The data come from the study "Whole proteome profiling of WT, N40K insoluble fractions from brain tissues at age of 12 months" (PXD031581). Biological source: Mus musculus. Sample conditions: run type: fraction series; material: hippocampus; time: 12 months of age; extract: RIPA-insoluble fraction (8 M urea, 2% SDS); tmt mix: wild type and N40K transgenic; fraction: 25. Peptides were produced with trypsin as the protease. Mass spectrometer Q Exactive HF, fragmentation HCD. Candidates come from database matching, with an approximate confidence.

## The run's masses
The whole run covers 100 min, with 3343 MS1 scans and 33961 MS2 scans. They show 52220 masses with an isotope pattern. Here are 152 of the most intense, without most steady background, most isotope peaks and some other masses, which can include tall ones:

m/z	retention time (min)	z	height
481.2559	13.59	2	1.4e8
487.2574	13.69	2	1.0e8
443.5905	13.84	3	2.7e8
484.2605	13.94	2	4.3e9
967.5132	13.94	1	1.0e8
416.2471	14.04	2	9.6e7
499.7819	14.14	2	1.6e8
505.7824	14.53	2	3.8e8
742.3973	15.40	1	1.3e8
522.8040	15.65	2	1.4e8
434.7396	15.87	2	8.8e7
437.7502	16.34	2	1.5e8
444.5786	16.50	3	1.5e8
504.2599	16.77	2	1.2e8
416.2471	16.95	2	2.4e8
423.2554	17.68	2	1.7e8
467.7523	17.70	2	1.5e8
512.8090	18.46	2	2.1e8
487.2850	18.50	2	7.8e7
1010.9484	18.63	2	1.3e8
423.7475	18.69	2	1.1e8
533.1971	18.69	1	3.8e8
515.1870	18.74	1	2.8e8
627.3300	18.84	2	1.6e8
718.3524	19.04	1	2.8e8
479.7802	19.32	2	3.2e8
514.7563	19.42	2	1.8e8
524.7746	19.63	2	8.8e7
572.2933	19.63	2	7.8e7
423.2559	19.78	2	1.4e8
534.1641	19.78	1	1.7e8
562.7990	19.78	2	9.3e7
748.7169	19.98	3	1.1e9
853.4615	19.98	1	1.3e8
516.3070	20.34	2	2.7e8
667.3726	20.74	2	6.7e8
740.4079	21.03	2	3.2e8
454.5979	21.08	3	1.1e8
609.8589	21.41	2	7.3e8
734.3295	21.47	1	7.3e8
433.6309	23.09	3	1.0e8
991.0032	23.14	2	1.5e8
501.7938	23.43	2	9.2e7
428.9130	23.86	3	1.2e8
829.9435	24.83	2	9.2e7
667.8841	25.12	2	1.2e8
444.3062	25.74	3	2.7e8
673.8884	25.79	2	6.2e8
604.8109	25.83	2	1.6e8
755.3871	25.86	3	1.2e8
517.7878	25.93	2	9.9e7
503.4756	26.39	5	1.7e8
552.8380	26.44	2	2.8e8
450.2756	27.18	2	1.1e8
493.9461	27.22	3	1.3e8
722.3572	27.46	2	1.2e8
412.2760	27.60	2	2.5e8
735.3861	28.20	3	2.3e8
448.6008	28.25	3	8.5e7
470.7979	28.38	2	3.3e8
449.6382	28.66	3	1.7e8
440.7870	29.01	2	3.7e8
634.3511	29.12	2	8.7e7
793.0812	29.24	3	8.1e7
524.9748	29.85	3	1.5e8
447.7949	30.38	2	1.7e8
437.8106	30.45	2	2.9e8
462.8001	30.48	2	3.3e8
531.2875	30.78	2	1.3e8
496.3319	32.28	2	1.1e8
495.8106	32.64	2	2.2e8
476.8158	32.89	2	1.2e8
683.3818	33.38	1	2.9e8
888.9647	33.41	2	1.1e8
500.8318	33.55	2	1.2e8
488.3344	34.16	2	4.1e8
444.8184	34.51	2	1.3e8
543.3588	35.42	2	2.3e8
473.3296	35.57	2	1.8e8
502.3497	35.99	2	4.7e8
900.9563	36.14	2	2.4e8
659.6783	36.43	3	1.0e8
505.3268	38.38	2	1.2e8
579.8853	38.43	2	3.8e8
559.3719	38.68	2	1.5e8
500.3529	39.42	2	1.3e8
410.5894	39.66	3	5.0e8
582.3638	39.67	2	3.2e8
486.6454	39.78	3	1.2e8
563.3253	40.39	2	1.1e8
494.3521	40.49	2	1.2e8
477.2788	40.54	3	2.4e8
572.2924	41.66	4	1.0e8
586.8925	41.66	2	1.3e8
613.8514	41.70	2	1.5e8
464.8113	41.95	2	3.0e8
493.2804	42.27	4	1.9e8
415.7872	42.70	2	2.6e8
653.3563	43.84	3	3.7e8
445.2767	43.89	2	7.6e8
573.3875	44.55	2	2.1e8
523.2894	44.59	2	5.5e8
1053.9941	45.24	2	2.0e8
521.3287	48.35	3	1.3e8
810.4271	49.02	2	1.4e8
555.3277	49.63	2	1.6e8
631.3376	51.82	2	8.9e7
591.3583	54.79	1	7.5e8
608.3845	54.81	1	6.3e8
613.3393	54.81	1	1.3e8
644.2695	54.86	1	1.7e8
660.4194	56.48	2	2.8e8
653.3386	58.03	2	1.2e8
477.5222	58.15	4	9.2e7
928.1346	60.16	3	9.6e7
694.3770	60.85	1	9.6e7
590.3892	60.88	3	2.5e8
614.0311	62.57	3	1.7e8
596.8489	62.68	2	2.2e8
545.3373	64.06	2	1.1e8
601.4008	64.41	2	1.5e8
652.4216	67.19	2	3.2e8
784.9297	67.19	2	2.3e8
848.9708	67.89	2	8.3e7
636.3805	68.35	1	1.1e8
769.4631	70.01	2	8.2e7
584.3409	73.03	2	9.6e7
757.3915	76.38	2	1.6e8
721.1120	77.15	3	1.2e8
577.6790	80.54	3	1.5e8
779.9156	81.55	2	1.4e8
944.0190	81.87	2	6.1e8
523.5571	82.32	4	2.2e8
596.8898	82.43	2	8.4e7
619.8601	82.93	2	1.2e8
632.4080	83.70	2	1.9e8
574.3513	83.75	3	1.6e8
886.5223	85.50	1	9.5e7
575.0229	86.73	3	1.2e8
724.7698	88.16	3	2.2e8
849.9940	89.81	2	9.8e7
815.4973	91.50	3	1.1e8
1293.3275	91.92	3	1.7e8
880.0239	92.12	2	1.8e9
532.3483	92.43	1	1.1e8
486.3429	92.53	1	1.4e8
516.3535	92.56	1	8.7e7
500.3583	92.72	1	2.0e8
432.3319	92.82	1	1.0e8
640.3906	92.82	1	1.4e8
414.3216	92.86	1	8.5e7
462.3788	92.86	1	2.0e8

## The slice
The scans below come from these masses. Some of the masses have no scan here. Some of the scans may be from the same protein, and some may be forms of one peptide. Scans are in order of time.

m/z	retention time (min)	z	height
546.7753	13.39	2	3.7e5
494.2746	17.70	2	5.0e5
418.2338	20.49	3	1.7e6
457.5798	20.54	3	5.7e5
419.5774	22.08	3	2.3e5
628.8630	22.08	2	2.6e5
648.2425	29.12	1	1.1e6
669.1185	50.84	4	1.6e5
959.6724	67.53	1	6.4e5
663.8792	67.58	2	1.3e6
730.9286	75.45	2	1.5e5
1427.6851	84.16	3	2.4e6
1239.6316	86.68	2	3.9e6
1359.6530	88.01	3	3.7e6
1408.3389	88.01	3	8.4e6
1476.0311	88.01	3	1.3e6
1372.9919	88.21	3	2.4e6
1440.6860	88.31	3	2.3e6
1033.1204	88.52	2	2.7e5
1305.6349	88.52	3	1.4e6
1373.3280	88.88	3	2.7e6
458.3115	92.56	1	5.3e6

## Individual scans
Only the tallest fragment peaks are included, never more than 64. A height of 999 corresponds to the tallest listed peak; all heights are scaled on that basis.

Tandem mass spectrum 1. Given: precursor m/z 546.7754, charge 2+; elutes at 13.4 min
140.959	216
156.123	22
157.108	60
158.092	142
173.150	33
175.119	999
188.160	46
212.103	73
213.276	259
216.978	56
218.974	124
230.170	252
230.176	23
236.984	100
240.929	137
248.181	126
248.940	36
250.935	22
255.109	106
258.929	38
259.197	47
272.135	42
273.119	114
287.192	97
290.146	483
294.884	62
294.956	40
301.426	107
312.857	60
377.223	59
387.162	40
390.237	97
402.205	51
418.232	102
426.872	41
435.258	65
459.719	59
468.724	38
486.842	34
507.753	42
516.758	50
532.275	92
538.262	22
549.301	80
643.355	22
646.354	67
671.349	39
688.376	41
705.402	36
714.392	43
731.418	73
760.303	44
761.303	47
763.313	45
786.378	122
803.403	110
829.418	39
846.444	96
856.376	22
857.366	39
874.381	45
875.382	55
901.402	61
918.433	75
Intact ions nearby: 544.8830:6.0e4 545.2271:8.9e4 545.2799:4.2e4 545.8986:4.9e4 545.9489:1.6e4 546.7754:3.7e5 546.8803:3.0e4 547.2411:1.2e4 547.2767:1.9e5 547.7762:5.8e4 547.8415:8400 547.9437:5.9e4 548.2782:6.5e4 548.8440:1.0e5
ID: [TMT6plex]-GMNRDDR (confident, 99%)
Annotation: 175.12 is y1, 290.15 is y2, 230.17 is cleaved tag, 158.09 is y1-NH3, 786.38 is b5-NH3, 273.12 is y2-NH3, 803.40 is b5, 418.23 is b2, 287.19 is b1, 390.24 is a2, 532.28 is b3, 918.43 is b6, 901.40 is b6-NH3, 157.11 is y1-H2O, 459.72 is b6²⁺, 402.21 is b5²⁺, 259.20 is a1, 272.14 is y2-H2O, 688.38 is b4, 387.16 is y3-H2O, 671.35 is b4-NH3, 538.26 is parent-NH3²⁺

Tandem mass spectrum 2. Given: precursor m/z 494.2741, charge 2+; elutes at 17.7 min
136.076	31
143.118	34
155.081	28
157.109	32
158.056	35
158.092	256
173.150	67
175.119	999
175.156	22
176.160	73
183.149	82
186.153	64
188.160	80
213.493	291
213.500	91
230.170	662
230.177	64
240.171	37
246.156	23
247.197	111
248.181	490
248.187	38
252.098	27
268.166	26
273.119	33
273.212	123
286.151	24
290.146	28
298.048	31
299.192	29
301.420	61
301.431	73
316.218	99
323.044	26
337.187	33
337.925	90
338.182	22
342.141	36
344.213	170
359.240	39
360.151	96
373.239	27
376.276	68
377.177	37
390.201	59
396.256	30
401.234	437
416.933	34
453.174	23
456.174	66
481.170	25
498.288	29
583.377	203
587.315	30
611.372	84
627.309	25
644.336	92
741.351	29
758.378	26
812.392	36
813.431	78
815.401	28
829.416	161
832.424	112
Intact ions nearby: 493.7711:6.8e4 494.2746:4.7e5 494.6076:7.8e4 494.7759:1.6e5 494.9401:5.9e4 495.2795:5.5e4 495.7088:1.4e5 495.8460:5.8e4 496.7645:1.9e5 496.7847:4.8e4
ID: [TMT6plex]-NGPISDR (confident, 99%)
Annotation: 175.12 is y1, 230.17 is cleaved tag, 401.23 is b2, 158.09 is y1-NH3, 583.38 is a4, 344.21 is b1, 316.22 is a1, 360.15 is y3-NH3, 644.34 is y6, 611.37 is b4, 813.43 is b6, 377.18 is y3, 273.12 is y2-NH3, 157.11 is y1-H2O, 587.32 is y5, 498.29 is b3, 290.15 is y2, 373.24 is a2, 268.17 is int. GPI, 627.31 is y6-NH3

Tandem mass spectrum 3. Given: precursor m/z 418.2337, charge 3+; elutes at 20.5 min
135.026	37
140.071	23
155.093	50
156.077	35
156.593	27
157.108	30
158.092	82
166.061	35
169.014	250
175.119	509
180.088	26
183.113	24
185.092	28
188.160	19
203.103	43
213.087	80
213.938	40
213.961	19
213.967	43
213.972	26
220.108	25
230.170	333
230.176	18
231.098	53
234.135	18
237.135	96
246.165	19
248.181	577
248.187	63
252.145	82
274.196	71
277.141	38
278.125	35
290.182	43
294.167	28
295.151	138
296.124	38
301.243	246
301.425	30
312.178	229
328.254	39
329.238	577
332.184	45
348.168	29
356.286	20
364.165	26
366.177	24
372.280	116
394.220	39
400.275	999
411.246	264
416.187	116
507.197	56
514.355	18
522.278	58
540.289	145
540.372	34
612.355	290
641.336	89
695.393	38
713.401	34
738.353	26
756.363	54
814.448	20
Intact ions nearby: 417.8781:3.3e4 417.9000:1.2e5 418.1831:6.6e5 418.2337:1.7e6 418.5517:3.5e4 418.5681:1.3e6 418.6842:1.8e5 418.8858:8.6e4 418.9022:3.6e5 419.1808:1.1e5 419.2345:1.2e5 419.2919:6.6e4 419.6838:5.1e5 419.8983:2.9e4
ID: [TMT6plex]-VAPDTEVHR (confident, 99%)
Annotation: 400.28 is b2, 329.24 is b1, 175.12 is y1, 230.17 is cleaved tag, 612.36 is b4, 411.25 is y3, 301.24 is a1, 312.18 is y2, 540.29 is y4, 295.15 is y2-NH3, 372.28 is a2, 237.14 is int. VH, 641.34 is y5, 158.09 is y1-NH3, 213.09 is int. PD, 522.28 is y4-H2O, 756.36 is y6, 231.10 is int. TE, 203.10 is int. TE-CO, 394.22 is y3-NH3, 695.39 is b5-H2O, 713.40 is b5, 157.11 is y1-H2O, 348.17 is int. EVH-H2O, 185.09 is int. PD-CO, 294.17 is y2-H2O, 156.59 is y2²⁺, 738.35 is y6-H2O, 366.18 is int. EVH

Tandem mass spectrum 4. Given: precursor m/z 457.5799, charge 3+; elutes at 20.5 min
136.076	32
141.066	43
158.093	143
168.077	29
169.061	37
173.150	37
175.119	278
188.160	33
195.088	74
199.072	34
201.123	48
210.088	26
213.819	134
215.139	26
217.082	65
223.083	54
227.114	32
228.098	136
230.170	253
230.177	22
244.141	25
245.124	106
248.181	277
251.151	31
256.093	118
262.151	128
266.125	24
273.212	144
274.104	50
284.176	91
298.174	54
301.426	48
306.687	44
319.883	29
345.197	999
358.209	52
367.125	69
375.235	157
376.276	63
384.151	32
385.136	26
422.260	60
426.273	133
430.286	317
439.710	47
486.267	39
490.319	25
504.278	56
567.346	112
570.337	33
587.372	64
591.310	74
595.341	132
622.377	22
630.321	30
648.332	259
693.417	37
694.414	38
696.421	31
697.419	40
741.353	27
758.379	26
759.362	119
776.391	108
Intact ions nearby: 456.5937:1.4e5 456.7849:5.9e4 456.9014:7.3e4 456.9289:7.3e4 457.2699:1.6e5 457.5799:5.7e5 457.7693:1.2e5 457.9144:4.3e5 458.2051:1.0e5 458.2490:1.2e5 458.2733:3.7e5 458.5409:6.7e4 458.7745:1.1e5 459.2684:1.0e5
ID: [TMT6plex]-DLHQGSELSR (confident, 99%)
Annotation: 345.20 is b1, 430.29 is a2, 175.12 is y1, 648.33 is y6, 230.17 is cleaved tag, 375.24 is y3, 158.09 is y1-NH3, 595.34 is b3, 262.15 is y2, 759.36 is y7-NH3, 256.09 is int. GSE-H2O, 567.35 is a3, 776.39 is y7, 245.12 is y2-NH3, 591.31 is y5, 217.08 is int. SE, 504.28 is y4, 298.17 is b3²⁺, 358.21 is y3-NH3, 274.10 is int. GSE, 201.12 is int. LS, 486.27 is y4-H2O, 199.07 is int. SE-H2O, 251.15 is int. LH, 630.32 is y6-H2O, 758.38 is y7-H2O, 244.14 is y2-H2O, 266.13 is int. HQ

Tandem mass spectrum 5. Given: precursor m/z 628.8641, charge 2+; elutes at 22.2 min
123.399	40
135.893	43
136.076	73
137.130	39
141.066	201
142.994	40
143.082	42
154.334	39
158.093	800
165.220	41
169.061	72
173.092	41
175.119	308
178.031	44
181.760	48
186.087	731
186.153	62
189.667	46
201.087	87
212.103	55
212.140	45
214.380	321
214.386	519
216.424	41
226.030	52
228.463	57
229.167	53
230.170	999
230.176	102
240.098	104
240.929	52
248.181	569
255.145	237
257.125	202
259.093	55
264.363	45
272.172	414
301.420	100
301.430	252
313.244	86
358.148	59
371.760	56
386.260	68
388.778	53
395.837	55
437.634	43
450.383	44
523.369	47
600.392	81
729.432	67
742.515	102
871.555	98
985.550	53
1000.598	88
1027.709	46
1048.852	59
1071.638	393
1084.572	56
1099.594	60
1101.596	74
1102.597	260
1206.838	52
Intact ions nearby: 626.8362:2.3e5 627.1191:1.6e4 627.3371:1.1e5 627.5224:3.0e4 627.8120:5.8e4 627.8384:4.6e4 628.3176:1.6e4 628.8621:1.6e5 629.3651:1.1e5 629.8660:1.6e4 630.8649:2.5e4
ID: NAAEELK[TMT6plex]PR (confident, 99%)
Annotation: 230.17 is cleaved tag, 158.09 is a2, 186.09 is b2, 272.17 is y2, 1071.64 is y7, 175.12 is y1, 255.15 is y2-NH3, 257.13 is b3, 240.10 is b3-NH3, 742.52 is y4, 871.56 is y5, 1000.60 is y6, 201.09 is int. AE, 600.39 is int. ELK[TMT6plex], 169.06 is b2-NH3, 729.43 is int. EELK[TMT6plex], 371.76 is y4²⁺, 259.09 is int. EE, 985.55 is b7, 143.08 is int. AA, 173.09 is int. AE-CO

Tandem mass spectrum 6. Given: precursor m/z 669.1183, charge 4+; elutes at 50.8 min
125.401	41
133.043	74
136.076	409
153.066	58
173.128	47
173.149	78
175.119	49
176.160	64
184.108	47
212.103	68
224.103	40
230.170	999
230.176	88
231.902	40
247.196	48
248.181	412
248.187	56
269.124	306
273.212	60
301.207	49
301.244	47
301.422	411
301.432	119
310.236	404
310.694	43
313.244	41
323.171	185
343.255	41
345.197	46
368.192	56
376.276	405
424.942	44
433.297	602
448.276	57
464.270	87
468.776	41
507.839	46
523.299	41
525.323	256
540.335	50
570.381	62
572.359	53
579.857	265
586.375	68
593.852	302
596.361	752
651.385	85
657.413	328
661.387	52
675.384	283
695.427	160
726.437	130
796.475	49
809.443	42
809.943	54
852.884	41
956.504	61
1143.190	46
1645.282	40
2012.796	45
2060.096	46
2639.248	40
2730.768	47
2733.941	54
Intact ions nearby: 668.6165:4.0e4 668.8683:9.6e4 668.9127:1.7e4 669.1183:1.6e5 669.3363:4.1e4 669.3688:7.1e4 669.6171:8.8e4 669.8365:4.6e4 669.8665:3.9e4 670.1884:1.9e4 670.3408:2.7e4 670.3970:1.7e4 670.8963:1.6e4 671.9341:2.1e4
ID: [TMT6plex]-AYVK[TMT6plex]EHYPNGVC[Carbamidomethyl]TVYGK[TMT6plex] as its M+1 isotope (probable, 95%); or [TMT6plex]-AYVK[TMT6plex]EHYPN[Deamidated]GVC[Carbamidomethyl]TVYGK[TMT6plex] (unlikely, 5%)
The 1 Da shift has two readings: isotope or deamidation.
Annotation (first sequence): 230.17 is cleaved tag, 596.36 is y3, 433.30 is y2, 136.08 is imm Y, 376.28 is y1, 269.12 is int. PNG, 593.85 is b6²⁺, 675.38 is b7²⁺, 525.32 is b5²⁺, 695.43 is y4, 464.27 is b2, 133.04 is imm C(cam), 586.38 is int. VK[TMT6plex]E, 956.50 is y6, 273.21 is a1, 368.19 is int. PNGV, 809.94 is b10²⁺ isotope, 796.48 is y5, 301.21 is b1, 809.44 is b10²⁺

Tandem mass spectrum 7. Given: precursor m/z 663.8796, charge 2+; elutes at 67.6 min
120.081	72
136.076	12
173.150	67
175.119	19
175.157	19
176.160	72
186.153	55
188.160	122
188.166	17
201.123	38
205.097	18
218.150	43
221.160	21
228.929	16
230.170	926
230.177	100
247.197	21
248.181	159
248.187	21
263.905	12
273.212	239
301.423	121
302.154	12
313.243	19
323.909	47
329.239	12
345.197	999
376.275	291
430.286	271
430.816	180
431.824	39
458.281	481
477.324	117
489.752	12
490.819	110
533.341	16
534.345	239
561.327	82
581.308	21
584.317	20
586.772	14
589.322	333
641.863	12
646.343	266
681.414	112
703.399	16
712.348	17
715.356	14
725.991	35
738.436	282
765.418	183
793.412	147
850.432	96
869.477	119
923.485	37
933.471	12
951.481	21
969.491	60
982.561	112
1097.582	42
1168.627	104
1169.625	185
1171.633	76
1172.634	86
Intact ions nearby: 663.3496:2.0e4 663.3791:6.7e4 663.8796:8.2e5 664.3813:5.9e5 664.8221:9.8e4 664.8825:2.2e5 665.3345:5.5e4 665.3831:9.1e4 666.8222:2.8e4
ID: [TMT6plex]-DLMGFGTK[TMT6plex] (confident, 99%)
Annotation: 345.20 is b1, 230.17 is cleaved tag, 458.28 is b2, 589.32 is b3, 376.28 is y1, 738.44 is y5, 430.29 is a2, 646.34 is b4, 534.35 is y3, 765.42 is a5, 793.41 is b5, 869.48 is y6, 477.32 is y2, 982.56 is y7, 681.41 is y4, 850.43 is b6, 561.33 is a3, 120.08 is imm F, 923.49 is a7, 951.48 is b7, 205.10 is int. GF, 302.15 is int. LMG, 933.47 is b7-H2O

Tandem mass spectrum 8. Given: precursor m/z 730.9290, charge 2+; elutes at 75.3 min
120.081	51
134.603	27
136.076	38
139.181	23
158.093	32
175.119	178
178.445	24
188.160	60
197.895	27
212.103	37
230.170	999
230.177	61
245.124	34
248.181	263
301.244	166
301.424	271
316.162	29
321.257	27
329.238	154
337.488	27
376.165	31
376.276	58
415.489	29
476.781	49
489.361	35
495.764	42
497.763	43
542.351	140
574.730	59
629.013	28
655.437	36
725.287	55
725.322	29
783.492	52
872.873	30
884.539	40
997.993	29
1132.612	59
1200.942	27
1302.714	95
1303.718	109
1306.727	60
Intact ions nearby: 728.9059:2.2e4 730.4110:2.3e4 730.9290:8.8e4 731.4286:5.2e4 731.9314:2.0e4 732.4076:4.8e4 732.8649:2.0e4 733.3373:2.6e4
ID: [TMT6plex]-VVNIQTIAMSR (confident, 99%)
Annotation: 230.17 is cleaved tag, 175.12 is y1, 301.24 is a1, 329.24 is b1, 542.35 is b3, 1132.61 is y10, 783.49 is b5, 884.54 is b6, 655.44 is b4, 245.12 is y2-NH3, 158.09 is y1-NH3, 376.17 is y3-NH3

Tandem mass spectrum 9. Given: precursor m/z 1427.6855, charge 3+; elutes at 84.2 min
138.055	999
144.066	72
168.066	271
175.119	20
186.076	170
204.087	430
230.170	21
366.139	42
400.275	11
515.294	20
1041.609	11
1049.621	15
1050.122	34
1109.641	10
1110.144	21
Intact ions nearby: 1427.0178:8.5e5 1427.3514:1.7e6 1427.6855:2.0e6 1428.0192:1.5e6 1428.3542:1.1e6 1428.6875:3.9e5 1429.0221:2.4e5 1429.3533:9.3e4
ID: no reliable match

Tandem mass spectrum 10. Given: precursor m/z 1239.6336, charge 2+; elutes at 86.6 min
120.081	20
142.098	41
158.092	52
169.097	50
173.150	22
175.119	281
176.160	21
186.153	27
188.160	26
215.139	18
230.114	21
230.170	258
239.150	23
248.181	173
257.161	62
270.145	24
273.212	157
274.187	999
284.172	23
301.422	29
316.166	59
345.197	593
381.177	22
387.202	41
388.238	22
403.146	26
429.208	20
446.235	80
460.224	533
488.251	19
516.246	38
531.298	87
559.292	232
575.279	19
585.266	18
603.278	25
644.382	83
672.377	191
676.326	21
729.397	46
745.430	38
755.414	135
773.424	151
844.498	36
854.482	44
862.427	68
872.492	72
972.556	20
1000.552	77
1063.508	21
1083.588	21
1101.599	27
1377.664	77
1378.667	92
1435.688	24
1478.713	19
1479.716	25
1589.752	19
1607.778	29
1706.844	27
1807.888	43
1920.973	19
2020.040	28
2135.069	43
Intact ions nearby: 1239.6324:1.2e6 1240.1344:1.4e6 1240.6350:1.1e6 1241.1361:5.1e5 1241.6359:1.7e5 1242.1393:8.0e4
ID: [TMT6plex]-N[Deamidated]DVITVQTPAFAESVTEGDVR (confident, 99%)
Annotation: 274.19 is y2, 345.20 is b1, 460.22 is b2, 175.12 is y1, 230.17 is cleaved tag, 559.29 is b3, 672.38 is b4, 773.42 is b5, 755.41 is b5-H2O, 1378.67 is y13 isotope, 531.30 is a3, 644.38 is a4, 446.24 is y4, 1000.55 is b7, 1377.66 is y13, 872.49 is b6, 862.43 is y8, 257.16 is y2-NH3, 316.17 is int. PAF, 158.09 is y1-NH3, 169.10 is int. PA, 854.48 is b6-H2O, 387.20 is int. PAFA, 745.43 is a5, 516.25 is int. PAFAE, 844.50 is a6, 1101.60 is b8, 403.15 is int. TEGD, 1479.72 is y14 isotope, 603.28 is int. PAFAES, 270.15 is int. TPA, 676.33 is y6, 230.11 is int. QT, 1083.59 is b8-H2O, 972.56 is a7, 120.08 is imm F, 429.21 is y4-NH3, 1589.75 is y15-NH3, 1478.71 is y14, 575.28 is y5, 215.14 is int. IT

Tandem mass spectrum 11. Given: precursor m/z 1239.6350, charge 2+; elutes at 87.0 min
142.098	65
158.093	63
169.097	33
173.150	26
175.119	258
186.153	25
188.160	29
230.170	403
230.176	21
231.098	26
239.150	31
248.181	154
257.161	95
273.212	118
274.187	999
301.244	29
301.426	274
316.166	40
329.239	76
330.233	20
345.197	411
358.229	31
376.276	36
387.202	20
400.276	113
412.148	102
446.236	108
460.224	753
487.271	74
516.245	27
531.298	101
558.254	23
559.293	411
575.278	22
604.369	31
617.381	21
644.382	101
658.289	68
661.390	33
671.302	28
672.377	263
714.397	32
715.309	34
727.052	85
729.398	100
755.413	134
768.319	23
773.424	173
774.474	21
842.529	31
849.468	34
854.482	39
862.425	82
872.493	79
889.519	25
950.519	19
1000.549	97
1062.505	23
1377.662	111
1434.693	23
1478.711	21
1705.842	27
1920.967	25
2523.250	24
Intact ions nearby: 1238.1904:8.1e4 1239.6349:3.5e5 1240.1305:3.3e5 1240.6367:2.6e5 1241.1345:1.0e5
The same precursor as scan 10 and at about the same time. The peaks in common include scan 10's b7, y1, y2, y4, y5, y8, y13 and y14.
ID: [TMT6plex]-N[Deamidated]DVITVQTPAFAESVTEGDVR (confident, 99%)
Annotation: 274.19 is y2, 460.22 is b2, 345.20 is b1, 559.29 is b3, 230.17 is cleaved tag, 672.38 is b4, 175.12 is y1, 773.42 is b5, 755.41 is b5-H2O, 1377.66 is y13, 446.24 is y4, 531.30 is a3, 644.38 is a4, 1000.55 is b7, 257.16 is y2-NH3, 862.43 is y8, 872.49 is b6, 158.09 is y1-NH3, 316.17 is int. PAF, 854.48 is b6-H2O, 169.10 is int. PA, 516.25 is int. PAFAE, 1705.84 is y16, 231.10 is int. TE, 1062.51 is y10, 558.25 is y5-NH3, 575.28 is y5, 1478.71 is y14, 387.20 is int. PAFA

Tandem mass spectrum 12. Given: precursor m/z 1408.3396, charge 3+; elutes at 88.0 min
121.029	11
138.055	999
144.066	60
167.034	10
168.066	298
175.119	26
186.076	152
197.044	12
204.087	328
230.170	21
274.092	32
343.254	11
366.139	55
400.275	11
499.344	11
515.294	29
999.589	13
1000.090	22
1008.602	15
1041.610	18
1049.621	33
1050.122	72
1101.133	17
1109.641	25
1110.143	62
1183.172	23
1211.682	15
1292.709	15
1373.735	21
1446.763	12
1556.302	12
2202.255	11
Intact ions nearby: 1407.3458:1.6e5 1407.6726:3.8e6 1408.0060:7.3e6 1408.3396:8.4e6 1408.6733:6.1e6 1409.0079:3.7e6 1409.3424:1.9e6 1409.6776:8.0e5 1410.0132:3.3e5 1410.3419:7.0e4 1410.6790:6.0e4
ID: no peptide assigned

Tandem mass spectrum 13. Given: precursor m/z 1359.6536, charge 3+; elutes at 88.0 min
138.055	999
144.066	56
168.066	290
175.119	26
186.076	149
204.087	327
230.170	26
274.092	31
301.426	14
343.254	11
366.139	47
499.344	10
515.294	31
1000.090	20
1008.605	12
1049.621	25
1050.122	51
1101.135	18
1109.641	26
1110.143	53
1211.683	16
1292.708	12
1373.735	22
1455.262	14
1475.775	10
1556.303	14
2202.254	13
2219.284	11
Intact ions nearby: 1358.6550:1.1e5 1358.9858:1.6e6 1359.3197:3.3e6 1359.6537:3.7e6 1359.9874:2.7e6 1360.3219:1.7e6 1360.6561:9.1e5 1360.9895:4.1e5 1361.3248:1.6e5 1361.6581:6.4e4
ID: not identified

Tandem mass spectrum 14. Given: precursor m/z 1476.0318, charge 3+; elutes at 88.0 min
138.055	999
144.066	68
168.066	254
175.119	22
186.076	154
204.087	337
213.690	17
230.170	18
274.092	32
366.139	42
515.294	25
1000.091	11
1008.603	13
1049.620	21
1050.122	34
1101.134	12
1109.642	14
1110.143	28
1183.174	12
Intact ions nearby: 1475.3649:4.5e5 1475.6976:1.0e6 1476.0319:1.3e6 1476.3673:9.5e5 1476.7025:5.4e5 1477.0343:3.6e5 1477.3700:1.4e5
ID: none found

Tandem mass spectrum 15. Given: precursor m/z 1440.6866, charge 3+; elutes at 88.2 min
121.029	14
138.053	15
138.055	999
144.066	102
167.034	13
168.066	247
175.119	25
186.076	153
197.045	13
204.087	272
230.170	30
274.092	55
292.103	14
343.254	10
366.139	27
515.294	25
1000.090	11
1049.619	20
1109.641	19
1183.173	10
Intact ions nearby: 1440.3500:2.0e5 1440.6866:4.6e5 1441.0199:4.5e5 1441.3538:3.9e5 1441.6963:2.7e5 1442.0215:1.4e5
ID: no peptide assigned

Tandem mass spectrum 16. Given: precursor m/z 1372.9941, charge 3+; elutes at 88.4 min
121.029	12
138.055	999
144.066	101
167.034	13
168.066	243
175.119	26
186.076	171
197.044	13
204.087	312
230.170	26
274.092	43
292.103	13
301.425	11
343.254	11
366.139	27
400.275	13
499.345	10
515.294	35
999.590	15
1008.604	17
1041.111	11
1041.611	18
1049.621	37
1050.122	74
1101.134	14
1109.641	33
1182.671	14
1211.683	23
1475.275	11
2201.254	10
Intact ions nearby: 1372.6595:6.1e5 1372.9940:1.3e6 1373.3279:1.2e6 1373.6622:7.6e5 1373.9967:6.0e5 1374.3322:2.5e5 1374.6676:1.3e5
ID: [TMT6plex]-LGVTN[Glycan:HexNAc5Hex4Fuc1NeuAc1]ASLVLFRPGSVR as its M+1 isotope (probable, 90%)
Annotation: 138.06 is ox HexNAc fragment, 204.09 is ox HexNAc, 168.07 is ox HexNAc-2H2O, 186.08 is ox HexNAc-H2O, 144.07 is ox HexNAc fragment, 274.09 is ox NeuAc-H2O, 515.29 is y5, 1109.64 is Y1²⁺, 366.14 is ox HexHexNAc, 230.17 is cleaved tag, 175.12 is y1, 1182.67 is Y1+Fuc²⁺, 400.28 is b2, 292.10 is ox NeuAc, 343.25 is b1, 499.35 is b3

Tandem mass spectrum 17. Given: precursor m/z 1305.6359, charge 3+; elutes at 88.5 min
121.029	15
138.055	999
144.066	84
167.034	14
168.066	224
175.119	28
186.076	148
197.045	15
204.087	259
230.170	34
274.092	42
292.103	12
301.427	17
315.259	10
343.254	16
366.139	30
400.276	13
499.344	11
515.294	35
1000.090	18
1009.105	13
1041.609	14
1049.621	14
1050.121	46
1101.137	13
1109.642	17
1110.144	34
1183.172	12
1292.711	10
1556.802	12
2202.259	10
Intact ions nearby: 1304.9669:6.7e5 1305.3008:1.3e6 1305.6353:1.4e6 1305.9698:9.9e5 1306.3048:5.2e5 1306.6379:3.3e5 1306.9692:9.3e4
ID: no confident match

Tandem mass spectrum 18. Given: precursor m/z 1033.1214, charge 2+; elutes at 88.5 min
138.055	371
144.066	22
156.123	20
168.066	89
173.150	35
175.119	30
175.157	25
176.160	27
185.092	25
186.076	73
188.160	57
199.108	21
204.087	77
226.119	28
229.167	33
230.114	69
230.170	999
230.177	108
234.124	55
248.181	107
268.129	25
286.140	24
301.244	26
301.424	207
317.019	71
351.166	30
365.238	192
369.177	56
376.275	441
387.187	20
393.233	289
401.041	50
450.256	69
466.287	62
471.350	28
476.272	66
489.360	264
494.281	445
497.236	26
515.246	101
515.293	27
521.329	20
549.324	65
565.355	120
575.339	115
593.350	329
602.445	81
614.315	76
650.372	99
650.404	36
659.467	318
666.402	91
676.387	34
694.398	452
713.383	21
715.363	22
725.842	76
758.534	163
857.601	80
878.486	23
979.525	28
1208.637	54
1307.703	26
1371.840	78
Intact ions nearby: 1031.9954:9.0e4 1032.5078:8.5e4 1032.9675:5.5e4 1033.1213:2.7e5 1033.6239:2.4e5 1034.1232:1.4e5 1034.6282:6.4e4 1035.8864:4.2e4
ID: unidentified

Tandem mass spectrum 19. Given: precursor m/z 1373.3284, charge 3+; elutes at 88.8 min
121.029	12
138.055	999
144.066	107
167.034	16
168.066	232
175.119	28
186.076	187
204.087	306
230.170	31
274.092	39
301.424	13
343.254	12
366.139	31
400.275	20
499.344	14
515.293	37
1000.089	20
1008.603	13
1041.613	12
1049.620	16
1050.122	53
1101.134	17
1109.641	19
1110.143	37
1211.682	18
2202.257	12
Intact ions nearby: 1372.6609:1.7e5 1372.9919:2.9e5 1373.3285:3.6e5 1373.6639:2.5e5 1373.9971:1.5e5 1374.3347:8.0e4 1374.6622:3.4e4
ID: not identified

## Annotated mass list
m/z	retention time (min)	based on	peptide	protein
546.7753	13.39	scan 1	[TMT6plex]-GMNRDDR	Mtor
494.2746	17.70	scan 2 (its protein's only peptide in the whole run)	[TMT6plex]-NGPISDR	Plekhh3 (rests on one peptide)
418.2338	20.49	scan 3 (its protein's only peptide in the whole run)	[TMT6plex]-VAPDTEVHR	Cspg4 (rests on one peptide)
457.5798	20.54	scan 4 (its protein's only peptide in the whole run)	[TMT6plex]-DLHQGSELSR	Osbpl7 (rests on one peptide)
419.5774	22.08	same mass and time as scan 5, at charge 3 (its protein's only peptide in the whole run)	NAAEELK[TMT6plex]PR	Rae1 (rests on one peptide)
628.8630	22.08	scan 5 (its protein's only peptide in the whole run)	NAAEELK[TMT6plex]PR	Rae1 (rests on one peptide)
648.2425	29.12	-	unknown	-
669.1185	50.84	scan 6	[TMT6plex]-AYVK[TMT6plex]EHYPNGVC[Carbamidomethyl]TVYGK[TMT6plex] as its M+1 isotope	Capza2
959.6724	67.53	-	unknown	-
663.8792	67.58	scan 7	[TMT6plex]-DLMGFGTK[TMT6plex]	Mtor
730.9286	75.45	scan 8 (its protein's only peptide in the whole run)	[TMT6plex]-VVNIQTIAMSR	Ap4b1 (rests on one peptide)
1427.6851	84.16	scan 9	unknown	-
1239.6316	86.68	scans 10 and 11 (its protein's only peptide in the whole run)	[TMT6plex]-N[Deamidated]DVITVQTPAFAESVTEGDVR	Dlst (rests on one peptide)
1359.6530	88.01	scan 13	unknown	-
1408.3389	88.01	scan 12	unknown	-
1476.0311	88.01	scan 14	unknown	-
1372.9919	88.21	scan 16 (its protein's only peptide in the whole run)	[TMT6plex]-LGVTN[Glycan:HexNAc5Hex4Fuc1NeuAc1]ASLVLFRPGSVR as its M+1 isotope	a variant or close relative of Lsamp (rests on one peptide)
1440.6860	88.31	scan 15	unknown	-
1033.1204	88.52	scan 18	unknown	-
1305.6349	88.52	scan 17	unknown	-
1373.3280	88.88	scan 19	unknown	-
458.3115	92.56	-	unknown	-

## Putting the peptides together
- Scans 1 and 7: 2 peptides of Serine/threonine-protein kinase mTOR (Mtor, Q9JLN9). These scans cover residues 254-260 and 302-309 of its 2549 residues.